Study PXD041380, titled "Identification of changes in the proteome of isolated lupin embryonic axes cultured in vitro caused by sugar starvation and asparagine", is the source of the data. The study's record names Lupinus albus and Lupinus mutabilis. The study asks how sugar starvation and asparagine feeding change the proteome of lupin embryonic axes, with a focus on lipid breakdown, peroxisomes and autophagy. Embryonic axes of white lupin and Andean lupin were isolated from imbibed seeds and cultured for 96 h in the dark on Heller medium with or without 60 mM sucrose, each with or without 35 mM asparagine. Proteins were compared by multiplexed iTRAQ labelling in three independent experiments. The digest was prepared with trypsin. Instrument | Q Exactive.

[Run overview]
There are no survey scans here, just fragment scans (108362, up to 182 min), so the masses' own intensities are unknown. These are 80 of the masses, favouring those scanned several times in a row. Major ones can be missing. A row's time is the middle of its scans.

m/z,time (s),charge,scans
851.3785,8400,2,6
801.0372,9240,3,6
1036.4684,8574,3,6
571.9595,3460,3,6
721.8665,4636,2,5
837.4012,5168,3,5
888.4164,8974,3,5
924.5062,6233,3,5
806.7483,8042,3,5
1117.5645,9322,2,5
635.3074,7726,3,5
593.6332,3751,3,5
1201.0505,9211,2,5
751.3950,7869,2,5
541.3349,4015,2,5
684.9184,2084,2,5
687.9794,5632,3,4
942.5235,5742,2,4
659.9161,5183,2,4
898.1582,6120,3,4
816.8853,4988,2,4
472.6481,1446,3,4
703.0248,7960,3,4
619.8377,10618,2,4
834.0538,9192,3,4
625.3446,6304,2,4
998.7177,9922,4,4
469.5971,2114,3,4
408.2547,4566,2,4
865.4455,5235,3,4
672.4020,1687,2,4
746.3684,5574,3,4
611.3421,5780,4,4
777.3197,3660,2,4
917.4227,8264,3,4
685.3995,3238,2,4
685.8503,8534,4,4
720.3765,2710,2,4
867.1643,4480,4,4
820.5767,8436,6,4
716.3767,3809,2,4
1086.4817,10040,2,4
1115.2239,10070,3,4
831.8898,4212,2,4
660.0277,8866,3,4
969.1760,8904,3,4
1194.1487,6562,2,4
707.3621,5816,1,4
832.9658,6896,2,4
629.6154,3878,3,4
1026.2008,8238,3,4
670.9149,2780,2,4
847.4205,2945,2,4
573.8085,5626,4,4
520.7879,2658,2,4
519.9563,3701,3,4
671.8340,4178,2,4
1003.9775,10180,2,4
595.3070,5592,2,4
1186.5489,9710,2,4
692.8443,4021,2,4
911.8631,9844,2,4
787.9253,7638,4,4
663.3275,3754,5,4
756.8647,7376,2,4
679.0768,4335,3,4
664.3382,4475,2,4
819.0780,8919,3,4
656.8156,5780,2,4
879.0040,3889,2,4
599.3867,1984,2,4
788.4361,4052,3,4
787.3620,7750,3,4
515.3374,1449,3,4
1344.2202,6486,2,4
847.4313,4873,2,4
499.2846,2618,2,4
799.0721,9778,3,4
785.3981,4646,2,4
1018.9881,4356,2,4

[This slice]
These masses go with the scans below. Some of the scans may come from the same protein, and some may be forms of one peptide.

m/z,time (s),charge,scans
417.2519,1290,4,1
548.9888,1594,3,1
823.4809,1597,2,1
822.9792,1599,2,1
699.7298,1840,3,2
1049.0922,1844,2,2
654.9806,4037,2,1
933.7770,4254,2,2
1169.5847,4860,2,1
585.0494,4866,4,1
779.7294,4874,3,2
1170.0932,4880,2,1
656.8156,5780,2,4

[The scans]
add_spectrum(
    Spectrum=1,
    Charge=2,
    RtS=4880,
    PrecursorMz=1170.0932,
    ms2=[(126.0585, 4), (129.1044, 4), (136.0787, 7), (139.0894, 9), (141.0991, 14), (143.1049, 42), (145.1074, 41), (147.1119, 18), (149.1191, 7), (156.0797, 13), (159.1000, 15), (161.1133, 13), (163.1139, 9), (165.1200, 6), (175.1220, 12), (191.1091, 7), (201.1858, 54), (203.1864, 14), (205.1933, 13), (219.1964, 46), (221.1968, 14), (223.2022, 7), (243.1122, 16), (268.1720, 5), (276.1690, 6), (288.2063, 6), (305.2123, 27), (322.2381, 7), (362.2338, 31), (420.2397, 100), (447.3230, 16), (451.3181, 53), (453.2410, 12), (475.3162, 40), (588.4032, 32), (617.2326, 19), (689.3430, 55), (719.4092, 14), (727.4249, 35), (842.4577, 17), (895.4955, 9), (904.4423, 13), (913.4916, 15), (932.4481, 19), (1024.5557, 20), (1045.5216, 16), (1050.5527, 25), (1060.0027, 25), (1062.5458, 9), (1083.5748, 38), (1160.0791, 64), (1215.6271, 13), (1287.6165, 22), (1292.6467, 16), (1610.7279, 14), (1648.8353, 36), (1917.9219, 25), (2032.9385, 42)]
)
Peptide candidates:
1. [iTRAQ8plex]-DGPDGWLNQHADFEK[iTRAQ8plex] via the M+2 peak, probability 99%
From: Putative carboxylesterase (Lalb_Chr05g0219081, A0A6A4QGS4, Lupinus albus)
Peak identities:
305.2123,whole tag
420.2397,b1
451.3181,y1
689.3430,b4
727.4249,y3
842.4577,y4
895.4955,y5-H2O
904.4423,a6
913.4916,y5
932.4481,b6
1045.5216,b7
1050.5527,y6
1160.0791,precursor-H2O++
1287.6165,b9
1292.6467,y8
1610.7279,b12
1648.8353,y11
1917.9219,y14

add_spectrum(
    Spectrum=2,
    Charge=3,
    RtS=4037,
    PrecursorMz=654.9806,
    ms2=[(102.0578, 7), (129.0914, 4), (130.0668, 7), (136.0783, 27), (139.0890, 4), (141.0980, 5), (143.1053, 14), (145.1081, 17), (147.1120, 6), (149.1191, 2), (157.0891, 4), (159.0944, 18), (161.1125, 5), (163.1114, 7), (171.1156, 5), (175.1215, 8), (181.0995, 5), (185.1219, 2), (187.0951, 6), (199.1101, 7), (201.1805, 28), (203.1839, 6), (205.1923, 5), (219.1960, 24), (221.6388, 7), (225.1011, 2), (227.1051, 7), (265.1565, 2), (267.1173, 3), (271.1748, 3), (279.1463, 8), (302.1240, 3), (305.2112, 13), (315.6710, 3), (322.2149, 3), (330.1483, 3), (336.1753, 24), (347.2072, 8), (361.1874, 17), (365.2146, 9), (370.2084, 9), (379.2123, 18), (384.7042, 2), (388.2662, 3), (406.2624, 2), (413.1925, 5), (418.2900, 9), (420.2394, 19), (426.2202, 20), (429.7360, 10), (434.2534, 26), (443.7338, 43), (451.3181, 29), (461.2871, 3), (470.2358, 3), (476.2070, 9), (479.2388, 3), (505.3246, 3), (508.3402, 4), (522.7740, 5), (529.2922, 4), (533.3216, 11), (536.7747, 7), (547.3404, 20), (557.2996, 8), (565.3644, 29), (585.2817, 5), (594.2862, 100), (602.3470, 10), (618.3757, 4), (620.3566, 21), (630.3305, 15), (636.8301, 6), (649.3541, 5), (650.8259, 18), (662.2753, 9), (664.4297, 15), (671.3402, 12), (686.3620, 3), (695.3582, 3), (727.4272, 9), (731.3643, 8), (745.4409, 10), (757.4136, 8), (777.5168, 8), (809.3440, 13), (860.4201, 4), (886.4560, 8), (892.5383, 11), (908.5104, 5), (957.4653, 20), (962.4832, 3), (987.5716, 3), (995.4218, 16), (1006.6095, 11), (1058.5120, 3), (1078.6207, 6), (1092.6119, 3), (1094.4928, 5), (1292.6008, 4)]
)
Peptide candidates:
1. [iTRAQ8plex]-DHNPTVWFADN[Deamidated]GER, probability 99%
From: Eukaryotic translation initiation factor 3 subunit I (Lalb_Chr07g0188201, A0A6A4Q9W6, Lupinus albus)
Peak identities:
159.0944,imm(W)
175.1215,y1
305.2112,whole tag
336.1753,b3++
361.1874,y3
384.7042,b4++
420.2394,b1
426.2202,b5-H2O++
476.2070,y4
557.2996,b2
662.2753,y6
671.3402,b3
809.3440,y7
995.4218,y8
1094.4928,y9
1292.6008,y11

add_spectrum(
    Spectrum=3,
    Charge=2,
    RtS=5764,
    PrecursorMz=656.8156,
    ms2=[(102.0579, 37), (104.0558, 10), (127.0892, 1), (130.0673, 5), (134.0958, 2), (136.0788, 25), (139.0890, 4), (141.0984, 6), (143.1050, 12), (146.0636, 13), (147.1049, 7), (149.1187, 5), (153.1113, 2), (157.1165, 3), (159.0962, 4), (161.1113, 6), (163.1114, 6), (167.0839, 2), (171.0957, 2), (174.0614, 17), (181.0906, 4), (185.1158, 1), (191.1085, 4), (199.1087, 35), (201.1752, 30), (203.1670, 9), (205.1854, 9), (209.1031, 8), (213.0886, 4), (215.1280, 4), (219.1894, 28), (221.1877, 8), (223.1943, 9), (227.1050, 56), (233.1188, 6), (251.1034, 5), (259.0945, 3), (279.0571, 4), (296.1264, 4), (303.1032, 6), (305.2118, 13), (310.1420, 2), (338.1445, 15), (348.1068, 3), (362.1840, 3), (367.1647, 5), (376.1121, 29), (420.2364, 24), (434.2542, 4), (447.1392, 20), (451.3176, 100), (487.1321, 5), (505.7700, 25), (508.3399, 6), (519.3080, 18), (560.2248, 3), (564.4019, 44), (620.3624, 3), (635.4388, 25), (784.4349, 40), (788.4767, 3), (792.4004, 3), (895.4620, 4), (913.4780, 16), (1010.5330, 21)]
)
Peptide candidates:
1. [Acetyl]-MEPEC[Methylthio]AIK[iTRAQ8plex], probability 99%
From: Cysteine synthase (Lalb_Chr02g0148641, A0A6A4R0N7, Lupinus albus)
Peak identities:
146.0636,a1
303.1032,b2
305.2118,whole tag
447.1392,int(PEC[Methylthio]A)
451.3176,y1
505.7700,y6++
564.4019,y2
635.4388,y3
784.4349,y4
895.4620,y5-H2O
913.4780,y5
1010.5330,y6

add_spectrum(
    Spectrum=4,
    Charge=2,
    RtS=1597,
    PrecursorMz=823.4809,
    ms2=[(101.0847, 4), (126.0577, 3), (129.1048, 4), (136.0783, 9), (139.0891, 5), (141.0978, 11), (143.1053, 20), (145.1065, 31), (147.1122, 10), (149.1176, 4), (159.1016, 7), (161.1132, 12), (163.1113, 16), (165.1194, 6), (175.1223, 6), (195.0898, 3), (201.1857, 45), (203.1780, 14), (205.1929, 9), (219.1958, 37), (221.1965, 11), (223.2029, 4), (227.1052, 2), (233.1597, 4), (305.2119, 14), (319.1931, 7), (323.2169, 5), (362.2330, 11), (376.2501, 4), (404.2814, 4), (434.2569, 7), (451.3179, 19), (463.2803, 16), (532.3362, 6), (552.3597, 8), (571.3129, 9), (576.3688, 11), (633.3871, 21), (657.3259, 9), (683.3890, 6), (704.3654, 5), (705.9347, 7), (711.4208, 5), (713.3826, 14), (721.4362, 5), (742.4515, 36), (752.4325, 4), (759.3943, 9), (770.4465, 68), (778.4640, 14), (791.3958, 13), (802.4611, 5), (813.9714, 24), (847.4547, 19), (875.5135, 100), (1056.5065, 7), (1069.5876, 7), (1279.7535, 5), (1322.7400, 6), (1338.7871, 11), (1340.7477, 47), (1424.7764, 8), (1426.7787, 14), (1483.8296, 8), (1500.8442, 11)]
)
Peptide candidates:
1. [iTRAQ8plex]-GTLGHPPETK[iTRAQ8plex] via the M+1 peak, probability 99%
From: Putative regulator of chromosome condensation 1/beta-lactamase-inhibitor protein II (Lalb_Chr02g0158281, A0A6A5N3C5, Lupinus albus)
Peak identities:
305.2119,whole tag
362.2330,b1
434.2569,b6++
451.3179,y1
463.2803,b2
552.3597,y2
576.3688,b3
633.3871,b4
742.4515,a5
752.4325,b5-H2O
770.4465,b5
778.4640,y4
813.9714,precursor-H2O++
875.5135,y5
1069.5876,y7

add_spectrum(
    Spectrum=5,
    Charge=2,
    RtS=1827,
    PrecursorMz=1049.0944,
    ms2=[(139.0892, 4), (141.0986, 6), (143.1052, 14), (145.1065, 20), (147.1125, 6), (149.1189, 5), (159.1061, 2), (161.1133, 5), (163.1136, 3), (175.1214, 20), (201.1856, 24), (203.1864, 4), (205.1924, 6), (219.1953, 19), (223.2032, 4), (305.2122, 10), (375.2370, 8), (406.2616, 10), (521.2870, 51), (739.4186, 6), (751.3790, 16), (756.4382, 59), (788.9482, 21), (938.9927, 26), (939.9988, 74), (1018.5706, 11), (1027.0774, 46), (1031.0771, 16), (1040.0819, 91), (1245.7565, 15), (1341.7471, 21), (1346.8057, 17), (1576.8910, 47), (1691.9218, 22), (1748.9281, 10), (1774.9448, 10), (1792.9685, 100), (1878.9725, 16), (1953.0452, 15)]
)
Peptide candidates:
1. [iTRAQ8plex]-TDTETGK[iTRAQ8plex]PQGVTVR, probability 99%
From: non-specific serine/threonine protein kinase (Lalb_Chr24g0394331, A0A6A5LDW4, Lupinus albus)
Peak identities:
175.1214,y1
305.2122,whole tag
375.2370,y3
406.2616,b1
521.2870,b2
739.4186,y7-NH3
751.3790,b4
756.4382,y7
788.9482,y12++
1040.0819,precursor-H2O++
1245.7565,y9
1341.7471,b7
1346.8057,y10
1576.8910,y12
1691.9218,y13

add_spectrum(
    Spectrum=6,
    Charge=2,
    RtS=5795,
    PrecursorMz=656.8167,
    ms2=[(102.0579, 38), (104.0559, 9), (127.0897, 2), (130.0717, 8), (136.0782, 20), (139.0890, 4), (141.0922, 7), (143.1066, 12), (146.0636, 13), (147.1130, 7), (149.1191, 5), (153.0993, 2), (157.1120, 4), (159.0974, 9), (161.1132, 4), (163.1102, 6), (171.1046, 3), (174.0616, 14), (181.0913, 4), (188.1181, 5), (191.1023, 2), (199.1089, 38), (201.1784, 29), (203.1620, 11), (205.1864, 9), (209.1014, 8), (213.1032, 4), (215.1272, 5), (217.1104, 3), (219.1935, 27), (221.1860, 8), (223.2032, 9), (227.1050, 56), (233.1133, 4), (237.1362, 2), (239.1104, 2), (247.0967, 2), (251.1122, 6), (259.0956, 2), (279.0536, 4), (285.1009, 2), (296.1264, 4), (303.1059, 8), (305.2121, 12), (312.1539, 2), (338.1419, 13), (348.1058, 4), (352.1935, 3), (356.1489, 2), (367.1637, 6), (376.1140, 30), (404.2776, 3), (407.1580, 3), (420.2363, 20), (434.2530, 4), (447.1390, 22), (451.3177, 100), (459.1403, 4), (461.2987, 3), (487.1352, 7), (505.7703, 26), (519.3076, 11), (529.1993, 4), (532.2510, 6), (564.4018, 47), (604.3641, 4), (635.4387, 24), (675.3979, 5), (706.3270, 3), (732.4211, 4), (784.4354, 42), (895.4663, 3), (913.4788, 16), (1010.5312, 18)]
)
The same precursor as scan 3. Shared peaks include scan 3's y1, y2, y3, y4, y5, y6 and y6++.
Peptide candidates:
1. [Acetyl]-MEPEC[Methylthio]AIK[iTRAQ8plex], probability 99%
From: Cysteine synthase (Lalb_Chr02g0148641, A0A6A4R0N7, Lupinus albus)
Peak identities:
146.0636,a1
305.2121,whole tag
447.1390,int(PEC[Methylthio]A)
451.3177,y1
505.7703,y6++
529.1993,b4
564.4018,y2
635.4387,y3
784.4354,y4
895.4663,y5-H2O
913.4788,y5
1010.5312,y6

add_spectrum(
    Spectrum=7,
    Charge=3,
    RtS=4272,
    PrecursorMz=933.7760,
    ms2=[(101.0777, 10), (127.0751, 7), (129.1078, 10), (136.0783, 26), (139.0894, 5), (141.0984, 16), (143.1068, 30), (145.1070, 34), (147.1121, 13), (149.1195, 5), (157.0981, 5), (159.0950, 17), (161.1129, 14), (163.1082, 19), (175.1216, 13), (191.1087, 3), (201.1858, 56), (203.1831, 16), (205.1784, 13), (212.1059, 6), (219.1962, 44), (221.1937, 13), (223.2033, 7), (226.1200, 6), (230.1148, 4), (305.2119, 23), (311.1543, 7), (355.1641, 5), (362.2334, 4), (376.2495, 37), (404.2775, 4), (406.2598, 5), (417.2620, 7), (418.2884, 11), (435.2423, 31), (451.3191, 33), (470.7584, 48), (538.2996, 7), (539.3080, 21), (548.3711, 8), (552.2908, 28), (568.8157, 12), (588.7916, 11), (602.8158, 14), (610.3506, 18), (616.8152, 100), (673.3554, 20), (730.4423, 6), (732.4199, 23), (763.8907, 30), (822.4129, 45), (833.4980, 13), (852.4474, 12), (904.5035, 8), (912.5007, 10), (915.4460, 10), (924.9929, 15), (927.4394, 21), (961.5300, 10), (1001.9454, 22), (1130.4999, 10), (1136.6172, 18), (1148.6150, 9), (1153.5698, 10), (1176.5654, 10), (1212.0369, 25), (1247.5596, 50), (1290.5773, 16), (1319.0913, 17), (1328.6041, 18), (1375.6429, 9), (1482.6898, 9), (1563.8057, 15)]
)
Peptide candidates:
1. [iTRAQ8plex]-AYAWGGNEYGQC[Methylthio]GEEPERK[iTRAQ8plex] via the M+1 peak, probability 99%
From: Putative regulator of chromosome condensation 1/beta-lactamase-inhibitor protein II (Lalb_Chr02g0158281, A0A6A5N3C5, Lupinus albus)
Peak identities:
136.0783,imm(Y)
305.2119,whole tag
376.2495,b1
417.2620,y4++
451.3191,y1
539.3080,b2
610.3506,b3
833.4980,y4
927.4394,precursor-H2O+++
1001.9454,y15++
1130.4999,y17++
1148.6150,y7
1153.5698,b8
1212.0369,y18++
1482.6898,y10

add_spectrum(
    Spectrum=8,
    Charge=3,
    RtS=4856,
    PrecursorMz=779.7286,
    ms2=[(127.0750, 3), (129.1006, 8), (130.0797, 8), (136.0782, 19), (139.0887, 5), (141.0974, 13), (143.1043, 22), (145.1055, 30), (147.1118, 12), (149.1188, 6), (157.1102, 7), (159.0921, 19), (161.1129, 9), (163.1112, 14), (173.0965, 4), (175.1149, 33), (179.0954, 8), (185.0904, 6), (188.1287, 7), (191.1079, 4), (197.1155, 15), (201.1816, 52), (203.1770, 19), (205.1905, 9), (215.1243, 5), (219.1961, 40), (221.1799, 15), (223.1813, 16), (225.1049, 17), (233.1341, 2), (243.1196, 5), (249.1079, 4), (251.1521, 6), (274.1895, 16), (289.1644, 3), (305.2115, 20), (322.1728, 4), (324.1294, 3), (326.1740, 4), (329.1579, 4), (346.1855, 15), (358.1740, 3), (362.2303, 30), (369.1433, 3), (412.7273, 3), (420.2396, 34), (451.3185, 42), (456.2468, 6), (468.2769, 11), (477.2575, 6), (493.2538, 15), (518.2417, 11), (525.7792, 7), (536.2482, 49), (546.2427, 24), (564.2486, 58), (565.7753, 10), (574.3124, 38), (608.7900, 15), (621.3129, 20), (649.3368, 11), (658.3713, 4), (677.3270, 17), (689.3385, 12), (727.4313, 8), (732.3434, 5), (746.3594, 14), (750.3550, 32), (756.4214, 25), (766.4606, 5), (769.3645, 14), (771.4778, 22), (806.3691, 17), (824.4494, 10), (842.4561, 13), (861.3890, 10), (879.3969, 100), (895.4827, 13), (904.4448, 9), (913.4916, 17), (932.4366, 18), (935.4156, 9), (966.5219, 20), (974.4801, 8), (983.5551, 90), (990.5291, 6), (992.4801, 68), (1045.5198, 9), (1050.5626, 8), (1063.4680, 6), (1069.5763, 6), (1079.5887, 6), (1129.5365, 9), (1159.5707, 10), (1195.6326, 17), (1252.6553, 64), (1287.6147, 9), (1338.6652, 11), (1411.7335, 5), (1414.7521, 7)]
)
Peptide candidates:
1. [iTRAQ8plex]-DGPDGWLNQHADFEK[iTRAQ8plex], probability 99%
From: Putative carboxylesterase (Lalb_Chr05g0219081, A0A6A4QGS4, Lupinus albus)
Peak identities:
159.0921,imm(W)
305.2115,whole tag
324.1294,int(HAD)
412.7273,y4-H2O++
420.2396,b1
451.3185,y1
477.2575,b2
493.2538,int(LNQH)
525.7792,y6++
574.3124,b3
689.3385,b4
727.4313,y3
746.3594,b5
824.4494,y4-H2O
842.4561,y4
879.3969,b13++
895.4827,y5-H2O
904.4448,a6
913.4916,y5
932.4366,b6
935.4156,b14-NH3++
1045.5198,b7
1050.5626,y6
1159.5707,b8
1287.6147,b9

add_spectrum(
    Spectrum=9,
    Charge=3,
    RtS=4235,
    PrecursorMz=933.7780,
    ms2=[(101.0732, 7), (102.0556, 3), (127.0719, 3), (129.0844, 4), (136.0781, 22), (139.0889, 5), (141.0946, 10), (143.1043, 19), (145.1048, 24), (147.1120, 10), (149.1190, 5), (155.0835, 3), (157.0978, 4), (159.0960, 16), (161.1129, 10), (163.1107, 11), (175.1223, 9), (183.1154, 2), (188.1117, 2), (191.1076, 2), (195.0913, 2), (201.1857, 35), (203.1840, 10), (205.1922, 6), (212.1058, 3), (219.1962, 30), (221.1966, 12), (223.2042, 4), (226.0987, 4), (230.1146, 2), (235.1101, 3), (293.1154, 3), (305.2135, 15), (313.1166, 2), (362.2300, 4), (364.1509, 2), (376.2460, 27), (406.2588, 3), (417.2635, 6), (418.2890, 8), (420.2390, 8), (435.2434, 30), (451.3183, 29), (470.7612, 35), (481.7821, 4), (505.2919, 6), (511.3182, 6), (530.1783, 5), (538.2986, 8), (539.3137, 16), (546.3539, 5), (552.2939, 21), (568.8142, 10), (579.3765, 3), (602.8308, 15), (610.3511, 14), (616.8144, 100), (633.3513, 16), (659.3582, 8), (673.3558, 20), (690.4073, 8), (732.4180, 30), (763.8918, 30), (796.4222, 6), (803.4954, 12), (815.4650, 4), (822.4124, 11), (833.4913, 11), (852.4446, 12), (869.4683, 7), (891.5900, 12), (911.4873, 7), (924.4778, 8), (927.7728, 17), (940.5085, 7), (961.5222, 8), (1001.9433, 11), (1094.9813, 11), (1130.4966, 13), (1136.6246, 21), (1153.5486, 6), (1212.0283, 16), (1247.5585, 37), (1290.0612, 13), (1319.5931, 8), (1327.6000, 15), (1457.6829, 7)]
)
Peptide candidates:
1. [iTRAQ8plex]-AYAWGGNEYGQC[Methylthio]GEEPERK[iTRAQ8plex] via the M+1 peak, probability 85%
From: Putative regulator of chromosome condensation 1/beta-lactamase-inhibitor protein II (Lalb_Chr02g0158281, A0A6A5N3C5, Lupinus albus)
Peak identities:
102.0556,imm(E)
136.0781,imm(Y)
305.2135,whole tag
376.2460,b1
417.2635,y4++
451.3183,y1
481.7821,y5++
511.3182,a2
539.3137,b2
610.3511,b3
796.4222,b4
927.7728,precursor-NH3+++
1001.9433,y15++
1094.9813,y16++
1130.4966,y17++
1153.5486,b8
1212.0283,y18++

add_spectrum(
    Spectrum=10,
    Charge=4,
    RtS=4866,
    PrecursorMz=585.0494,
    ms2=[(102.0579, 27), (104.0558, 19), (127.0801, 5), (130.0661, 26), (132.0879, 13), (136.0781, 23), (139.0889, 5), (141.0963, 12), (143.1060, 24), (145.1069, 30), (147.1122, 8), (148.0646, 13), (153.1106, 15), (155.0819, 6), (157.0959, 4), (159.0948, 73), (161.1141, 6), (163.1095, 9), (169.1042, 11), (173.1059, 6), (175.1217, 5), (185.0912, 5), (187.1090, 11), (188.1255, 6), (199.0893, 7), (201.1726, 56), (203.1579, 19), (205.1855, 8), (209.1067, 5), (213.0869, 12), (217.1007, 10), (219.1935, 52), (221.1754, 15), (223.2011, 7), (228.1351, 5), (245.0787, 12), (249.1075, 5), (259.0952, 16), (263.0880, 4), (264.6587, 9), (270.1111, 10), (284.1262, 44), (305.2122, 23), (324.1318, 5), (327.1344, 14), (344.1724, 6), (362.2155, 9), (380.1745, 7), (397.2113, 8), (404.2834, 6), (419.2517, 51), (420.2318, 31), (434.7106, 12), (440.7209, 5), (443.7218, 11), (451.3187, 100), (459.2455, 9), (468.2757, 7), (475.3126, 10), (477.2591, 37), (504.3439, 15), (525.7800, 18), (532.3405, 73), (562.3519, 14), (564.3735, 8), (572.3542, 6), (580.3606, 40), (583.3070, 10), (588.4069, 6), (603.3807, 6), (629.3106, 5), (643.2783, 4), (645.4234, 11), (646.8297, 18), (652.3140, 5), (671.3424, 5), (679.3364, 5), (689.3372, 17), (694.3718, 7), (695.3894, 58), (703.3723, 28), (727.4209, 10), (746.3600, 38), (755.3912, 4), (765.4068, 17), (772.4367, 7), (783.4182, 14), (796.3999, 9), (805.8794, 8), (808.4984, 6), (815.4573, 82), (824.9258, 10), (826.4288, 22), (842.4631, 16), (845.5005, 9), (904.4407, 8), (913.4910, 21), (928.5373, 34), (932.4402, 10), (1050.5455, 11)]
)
Same neutral mass as scan 8, in a different charge state and at about the same time. Recurring here: scan 8's b5, b6, y1, y3, y4, y5, y6 and y6++.
Peptide candidates:
1. [iTRAQ8plex]-DGPDGWLNQHADFEK[iTRAQ8plex], probability 99%
From: Putative carboxylesterase (Lalb_Chr05g0219081, A0A6A4QGS4, Lupinus albus)
Peak identities:
305.2122,whole tag
324.1318,int(HAD)
420.2318,b1
451.3187,y1
459.2455,b2-H2O
477.2591,b2
525.7800,y6++
562.3519,y2-H2O
580.3606,y2
646.8297,y8++
689.3372,b4
694.3718,y9-H2O++
703.3723,y9++
727.4209,y3
746.3600,b5
796.3999,y10++
805.8794,b12++
824.9258,y11++
842.4631,y4
904.4407,a6
913.4910,y5
932.4402,b6
1050.5455,y6

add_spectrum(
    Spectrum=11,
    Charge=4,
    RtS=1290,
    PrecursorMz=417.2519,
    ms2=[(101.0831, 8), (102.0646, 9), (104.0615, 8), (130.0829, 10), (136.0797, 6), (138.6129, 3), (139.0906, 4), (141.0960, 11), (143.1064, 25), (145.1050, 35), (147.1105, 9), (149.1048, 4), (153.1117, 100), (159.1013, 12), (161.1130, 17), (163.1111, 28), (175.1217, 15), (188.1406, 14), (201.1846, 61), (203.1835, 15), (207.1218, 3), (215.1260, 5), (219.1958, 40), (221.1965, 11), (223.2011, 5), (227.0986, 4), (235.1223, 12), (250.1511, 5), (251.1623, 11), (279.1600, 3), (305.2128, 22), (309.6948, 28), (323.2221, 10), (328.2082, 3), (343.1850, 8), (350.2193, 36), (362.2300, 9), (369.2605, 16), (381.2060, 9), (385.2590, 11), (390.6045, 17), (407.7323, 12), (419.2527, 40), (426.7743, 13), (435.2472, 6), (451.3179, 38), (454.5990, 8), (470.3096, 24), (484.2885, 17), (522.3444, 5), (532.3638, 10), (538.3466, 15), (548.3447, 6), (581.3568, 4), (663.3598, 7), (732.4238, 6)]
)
Peptide candidates:
1. [iTRAQ8plex]-K[iTRAQ8plex]DDTGRPLR, probability 90%
From: Putative regulator of chromosome condensation 1/beta-lactamase-inhibitor protein II (Lalb_Chr02g0158281, A0A6A5N3C5, Lupinus albus)
Peak identities:
175.1217,y1
305.2128,whole tag
350.2193,y6++
369.2605,b1++
385.2590,y3
407.7323,y7++
426.7743,b2++
484.2885,b3++
581.3568,y5-NH3

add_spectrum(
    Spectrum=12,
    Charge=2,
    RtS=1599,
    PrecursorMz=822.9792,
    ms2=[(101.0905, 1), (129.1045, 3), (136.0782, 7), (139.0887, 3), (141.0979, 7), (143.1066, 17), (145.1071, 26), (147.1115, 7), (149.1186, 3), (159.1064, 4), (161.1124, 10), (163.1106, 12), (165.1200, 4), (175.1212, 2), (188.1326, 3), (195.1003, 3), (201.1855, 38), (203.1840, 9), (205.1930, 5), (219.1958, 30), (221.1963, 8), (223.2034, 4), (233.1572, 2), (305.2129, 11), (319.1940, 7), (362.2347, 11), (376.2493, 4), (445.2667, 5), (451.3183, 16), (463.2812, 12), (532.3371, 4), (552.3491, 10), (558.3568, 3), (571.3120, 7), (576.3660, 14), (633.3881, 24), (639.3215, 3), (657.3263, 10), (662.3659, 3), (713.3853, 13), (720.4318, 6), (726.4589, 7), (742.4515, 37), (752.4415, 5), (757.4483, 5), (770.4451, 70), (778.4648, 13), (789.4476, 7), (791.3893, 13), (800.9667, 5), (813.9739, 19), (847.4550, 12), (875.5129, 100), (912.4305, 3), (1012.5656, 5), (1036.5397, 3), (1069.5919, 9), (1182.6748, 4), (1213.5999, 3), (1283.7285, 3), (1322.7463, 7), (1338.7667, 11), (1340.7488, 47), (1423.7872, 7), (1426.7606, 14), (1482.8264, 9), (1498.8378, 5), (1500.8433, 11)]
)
Peptide candidates:
1. [iTRAQ8plex]-GTLGHPPETK[iTRAQ8plex], probability 99%
From: Putative regulator of chromosome condensation 1/beta-lactamase-inhibitor protein II (Lalb_Chr02g0158281, A0A6A5N3C5, Lupinus albus)
Peak identities:
305.2129,whole tag
362.2347,b1
445.2667,b2-H2O
451.3183,y1
463.2812,b2
558.3568,b3-H2O
576.3660,b3
633.3881,b4
742.4515,a5
752.4415,b5-H2O
770.4451,b5
778.4648,y4
813.9739,precursor-H2O++
875.5129,y5
1012.5656,y6
1069.5919,y7
1182.6748,y8
1283.7285,y9

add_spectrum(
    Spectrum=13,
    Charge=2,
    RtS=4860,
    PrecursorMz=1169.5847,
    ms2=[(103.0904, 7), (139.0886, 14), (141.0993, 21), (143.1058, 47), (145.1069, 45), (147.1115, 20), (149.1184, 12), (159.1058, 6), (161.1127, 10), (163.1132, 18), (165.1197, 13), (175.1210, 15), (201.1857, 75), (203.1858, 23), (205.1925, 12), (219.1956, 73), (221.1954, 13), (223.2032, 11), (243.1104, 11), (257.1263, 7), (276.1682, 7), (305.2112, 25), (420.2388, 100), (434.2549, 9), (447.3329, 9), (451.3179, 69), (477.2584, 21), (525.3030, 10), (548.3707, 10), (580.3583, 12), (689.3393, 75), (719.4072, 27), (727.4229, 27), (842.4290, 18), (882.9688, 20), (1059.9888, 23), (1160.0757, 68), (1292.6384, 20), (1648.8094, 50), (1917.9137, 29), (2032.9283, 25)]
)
Peptide candidates:
1. [iTRAQ8plex]-DGPDGWLNQHADFEK[iTRAQ8plex] via the M+1 peak, probability 98%
From: Putative carboxylesterase (Lalb_Chr05g0219081, A0A6A4QGS4, Lupinus albus)
Peak identities:
305.2112,whole tag
420.2388,b1
451.3179,y1
477.2584,b2
580.3583,y2
689.3393,b4
727.4229,y3
1160.0757,precursor-H2O++
1292.6384,y8
1648.8094,y11
1917.9137,y14

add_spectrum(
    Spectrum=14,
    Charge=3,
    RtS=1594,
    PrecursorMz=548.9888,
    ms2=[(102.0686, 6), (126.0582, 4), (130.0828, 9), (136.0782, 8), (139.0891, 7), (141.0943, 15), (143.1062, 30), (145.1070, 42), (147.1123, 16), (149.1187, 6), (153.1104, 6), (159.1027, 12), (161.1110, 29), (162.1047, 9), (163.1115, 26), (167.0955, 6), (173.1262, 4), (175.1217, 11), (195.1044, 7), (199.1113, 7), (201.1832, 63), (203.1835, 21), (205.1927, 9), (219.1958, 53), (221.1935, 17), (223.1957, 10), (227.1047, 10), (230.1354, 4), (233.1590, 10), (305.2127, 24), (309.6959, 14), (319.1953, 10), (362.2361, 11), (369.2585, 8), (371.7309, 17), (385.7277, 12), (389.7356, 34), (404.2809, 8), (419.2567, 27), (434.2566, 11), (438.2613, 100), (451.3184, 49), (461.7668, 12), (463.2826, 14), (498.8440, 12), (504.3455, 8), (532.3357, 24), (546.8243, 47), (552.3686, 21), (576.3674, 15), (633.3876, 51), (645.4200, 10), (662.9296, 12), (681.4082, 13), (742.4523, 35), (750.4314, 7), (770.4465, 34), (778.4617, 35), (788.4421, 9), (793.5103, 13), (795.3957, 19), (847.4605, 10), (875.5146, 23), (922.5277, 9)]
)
The same neutral mass as scan 12, in a different charge state and at about the same time. Shared peaks include that scan's b1, b2, b3, b4, b5, y1, y4 and y5.
Peptide candidates:
1. [iTRAQ8plex]-GTLGHPPETK[iTRAQ8plex], probability 99%
From: Putative regulator of chromosome condensation 1/beta-lactamase-inhibitor protein II (Lalb_Chr02g0158281, A0A6A5N3C5, Lupinus albus)
Peak identities:
305.2127,whole tag
362.2361,b1
385.7277,b5++
389.7356,y4++
434.2566,b6++
438.2613,y5++
451.3184,y1
463.2826,b2
552.3686,y2
576.3674,b3
633.3876,b4
681.4082,y3
742.4523,a5
770.4465,b5
778.4617,y4
875.5146,y5

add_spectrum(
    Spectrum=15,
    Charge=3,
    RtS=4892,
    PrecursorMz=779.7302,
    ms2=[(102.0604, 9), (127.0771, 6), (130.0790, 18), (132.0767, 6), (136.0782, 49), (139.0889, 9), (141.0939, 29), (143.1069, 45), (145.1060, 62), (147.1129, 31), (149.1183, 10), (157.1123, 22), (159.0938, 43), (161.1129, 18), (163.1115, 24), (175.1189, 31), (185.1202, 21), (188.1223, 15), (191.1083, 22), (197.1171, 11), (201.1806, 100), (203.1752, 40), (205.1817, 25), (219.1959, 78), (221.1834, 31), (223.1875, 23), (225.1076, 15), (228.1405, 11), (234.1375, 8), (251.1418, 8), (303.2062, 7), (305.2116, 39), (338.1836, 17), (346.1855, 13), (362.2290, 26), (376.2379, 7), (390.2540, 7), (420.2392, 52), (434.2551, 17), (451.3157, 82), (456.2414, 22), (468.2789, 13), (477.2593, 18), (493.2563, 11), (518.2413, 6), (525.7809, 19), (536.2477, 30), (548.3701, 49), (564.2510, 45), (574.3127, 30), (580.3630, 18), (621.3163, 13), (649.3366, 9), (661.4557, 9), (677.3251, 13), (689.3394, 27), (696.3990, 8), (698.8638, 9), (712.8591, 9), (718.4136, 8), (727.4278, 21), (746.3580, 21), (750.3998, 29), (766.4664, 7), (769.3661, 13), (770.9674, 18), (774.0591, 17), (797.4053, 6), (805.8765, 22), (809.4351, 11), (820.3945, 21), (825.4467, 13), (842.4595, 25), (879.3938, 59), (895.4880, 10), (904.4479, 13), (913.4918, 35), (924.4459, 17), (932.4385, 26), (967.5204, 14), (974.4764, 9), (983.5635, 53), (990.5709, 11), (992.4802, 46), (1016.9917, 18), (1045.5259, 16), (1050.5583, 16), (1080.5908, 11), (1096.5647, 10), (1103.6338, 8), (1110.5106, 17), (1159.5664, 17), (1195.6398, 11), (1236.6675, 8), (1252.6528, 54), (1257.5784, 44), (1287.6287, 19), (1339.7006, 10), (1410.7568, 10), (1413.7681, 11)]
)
The same neutral mass as scan 10, at another charge and at about the same time. Shared peaks include that scan's b12++, y1, y2, y3, y4, y5, y6 and y6++.
Peptide candidates:
1. [iTRAQ8plex]-DGPDGWLNQHADFEK[iTRAQ8plex], probability 99%
From: Putative carboxylesterase (Lalb_Chr05g0219081, A0A6A4QGS4, Lupinus albus)
Peak identities:
159.0938,imm(W)
305.2116,whole tag
420.2392,b1
451.3157,y1
477.2593,b2
525.7809,y6++
574.3127,b3
580.3630,y2
689.3394,b4
727.4278,y3
746.3580,b5
774.0591,precursor-NH3+++
805.8765,b12++
842.4595,y4
895.4880,y5-H2O
904.4479,a6
913.4918,y5
932.4385,b6
1045.5259,b7
1050.5583,y6
1159.5664,b8
1287.6287,b9

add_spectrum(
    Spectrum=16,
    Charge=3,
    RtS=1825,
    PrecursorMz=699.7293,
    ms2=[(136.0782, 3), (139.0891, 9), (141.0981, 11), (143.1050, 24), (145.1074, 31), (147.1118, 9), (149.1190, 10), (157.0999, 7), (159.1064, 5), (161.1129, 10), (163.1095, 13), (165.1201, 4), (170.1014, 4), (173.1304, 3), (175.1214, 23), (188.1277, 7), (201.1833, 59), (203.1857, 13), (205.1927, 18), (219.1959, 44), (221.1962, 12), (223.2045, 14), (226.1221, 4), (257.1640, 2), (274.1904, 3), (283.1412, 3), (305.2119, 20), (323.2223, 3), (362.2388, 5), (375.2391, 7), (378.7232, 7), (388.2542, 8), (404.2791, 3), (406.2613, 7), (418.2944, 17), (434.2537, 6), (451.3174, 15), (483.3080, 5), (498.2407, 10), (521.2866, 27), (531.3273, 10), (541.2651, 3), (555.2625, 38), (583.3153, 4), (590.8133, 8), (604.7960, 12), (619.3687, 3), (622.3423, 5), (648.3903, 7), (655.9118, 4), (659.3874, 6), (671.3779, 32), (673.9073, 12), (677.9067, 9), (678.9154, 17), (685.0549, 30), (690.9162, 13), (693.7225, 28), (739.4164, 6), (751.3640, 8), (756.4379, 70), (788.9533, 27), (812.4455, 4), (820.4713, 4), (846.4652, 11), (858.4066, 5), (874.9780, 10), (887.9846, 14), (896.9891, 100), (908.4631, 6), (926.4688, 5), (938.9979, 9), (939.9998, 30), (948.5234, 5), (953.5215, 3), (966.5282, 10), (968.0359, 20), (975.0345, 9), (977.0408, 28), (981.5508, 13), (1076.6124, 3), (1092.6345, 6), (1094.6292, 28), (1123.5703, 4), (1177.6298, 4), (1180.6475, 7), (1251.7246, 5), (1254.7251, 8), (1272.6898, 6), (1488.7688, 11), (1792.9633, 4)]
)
Same neutral mass as scan 5, at another charge and at about the same time. Recurring here: scan 5's b1, b2, y1, y3, y7 and y12++.
Peptide candidates:
1. [iTRAQ8plex]-TDTETGK[iTRAQ8plex]PQGVTVR, probability 99%
From: non-specific serine/threonine protein kinase (Lalb_Chr24g0394331, A0A6A5LDW4, Lupinus albus)
Peak identities:
175.1214,y1
257.1640,y2-NH3
274.1904,y2
283.1412,int(PQG)
305.2119,whole tag
375.2391,y3
378.7232,y7++
406.2613,b1
521.2866,b2
531.3273,y5
622.3423,b3
659.3874,y6
671.3779,b7++
673.9073,y10++
693.7225,precursor-H2O+++
739.4164,y7-NH3
756.4379,y7
788.9533,y12++
812.4455,b10++
846.4652,y13++
953.5215,b13-NH3++

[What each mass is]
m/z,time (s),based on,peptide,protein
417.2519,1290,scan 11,[iTRAQ8plex]-K[iTRAQ8plex]DDTGRPLR,Putative regulator of chromosome condensation 1/beta-lactamase-inhibitor protein II (A0A6A5N3C5)
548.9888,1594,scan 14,[iTRAQ8plex]-GTLGHPPETK[iTRAQ8plex],Putative regulator of chromosome condensation 1/beta-lactamase-inhibitor protein II (A0A6A5N3C5)
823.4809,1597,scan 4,[iTRAQ8plex]-GTLGHPPETK[iTRAQ8plex] via the M+1 peak,Putative regulator of chromosome condensation 1/beta-lactamase-inhibitor protein II (A0A6A5N3C5)
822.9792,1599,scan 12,[iTRAQ8plex]-GTLGHPPETK[iTRAQ8plex],Putative regulator of chromosome condensation 1/beta-lactamase-inhibitor protein II (A0A6A5N3C5)
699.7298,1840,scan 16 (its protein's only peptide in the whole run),[iTRAQ8plex]-TDTETGK[iTRAQ8plex]PQGVTVR,non-specific serine/threonine protein kinase (A0A6A5LDW4) (rests on one peptide)
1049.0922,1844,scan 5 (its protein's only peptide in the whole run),[iTRAQ8plex]-TDTETGK[iTRAQ8plex]PQGVTVR,non-specific serine/threonine protein kinase (A0A6A5LDW4) (rests on one peptide)
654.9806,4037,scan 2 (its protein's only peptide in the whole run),[iTRAQ8plex]-DHNPTVWFADN[Deamidated]GER,Eukaryotic translation initiation factor 3 subunit I (A0A6A4Q9W6) (rests on one peptide)
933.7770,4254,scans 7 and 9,[iTRAQ8plex]-AYAWGGNEYGQC[Methylthio]GEEPERK[iTRAQ8plex] via the M+1 peak,Putative regulator of chromosome condensation 1/beta-lactamase-inhibitor protein II (A0A6A5N3C5)
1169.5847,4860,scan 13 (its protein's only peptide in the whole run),[iTRAQ8plex]-DGPDGWLNQHADFEK[iTRAQ8plex] via the M+1 peak,Putative carboxylesterase (A0A6A4QGS4) (rests on one peptide)
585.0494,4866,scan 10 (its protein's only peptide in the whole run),[iTRAQ8plex]-DGPDGWLNQHADFEK[iTRAQ8plex],Putative carboxylesterase (A0A6A4QGS4) (rests on one peptide)
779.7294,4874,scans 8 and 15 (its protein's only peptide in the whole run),[iTRAQ8plex]-DGPDGWLNQHADFEK[iTRAQ8plex],Putative carboxylesterase (A0A6A4QGS4) (rests on one peptide)
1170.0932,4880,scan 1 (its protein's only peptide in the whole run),[iTRAQ8plex]-DGPDGWLNQHADFEK[iTRAQ8plex] via the M+2 peak,Putative carboxylesterase (A0A6A4QGS4) (rests on one peptide)
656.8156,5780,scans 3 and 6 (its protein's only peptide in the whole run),[Acetyl]-MEPEC[Methylthio]AIK[iTRAQ8plex],Cysteine synthase (A0A6A4R0N7) (rests on one peptide)

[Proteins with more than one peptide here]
- Scans 4, 7, 9, 11, 12 and 14: 3 peptides of Putative regulator of chromosome condensation 1/beta-lactamase-inhibitor protein II (Lalb_Chr02g0158281, A0A6A5N3C5, Lupinus albus). These scans cover residues 69-78 and 113-139 of its 397 residues.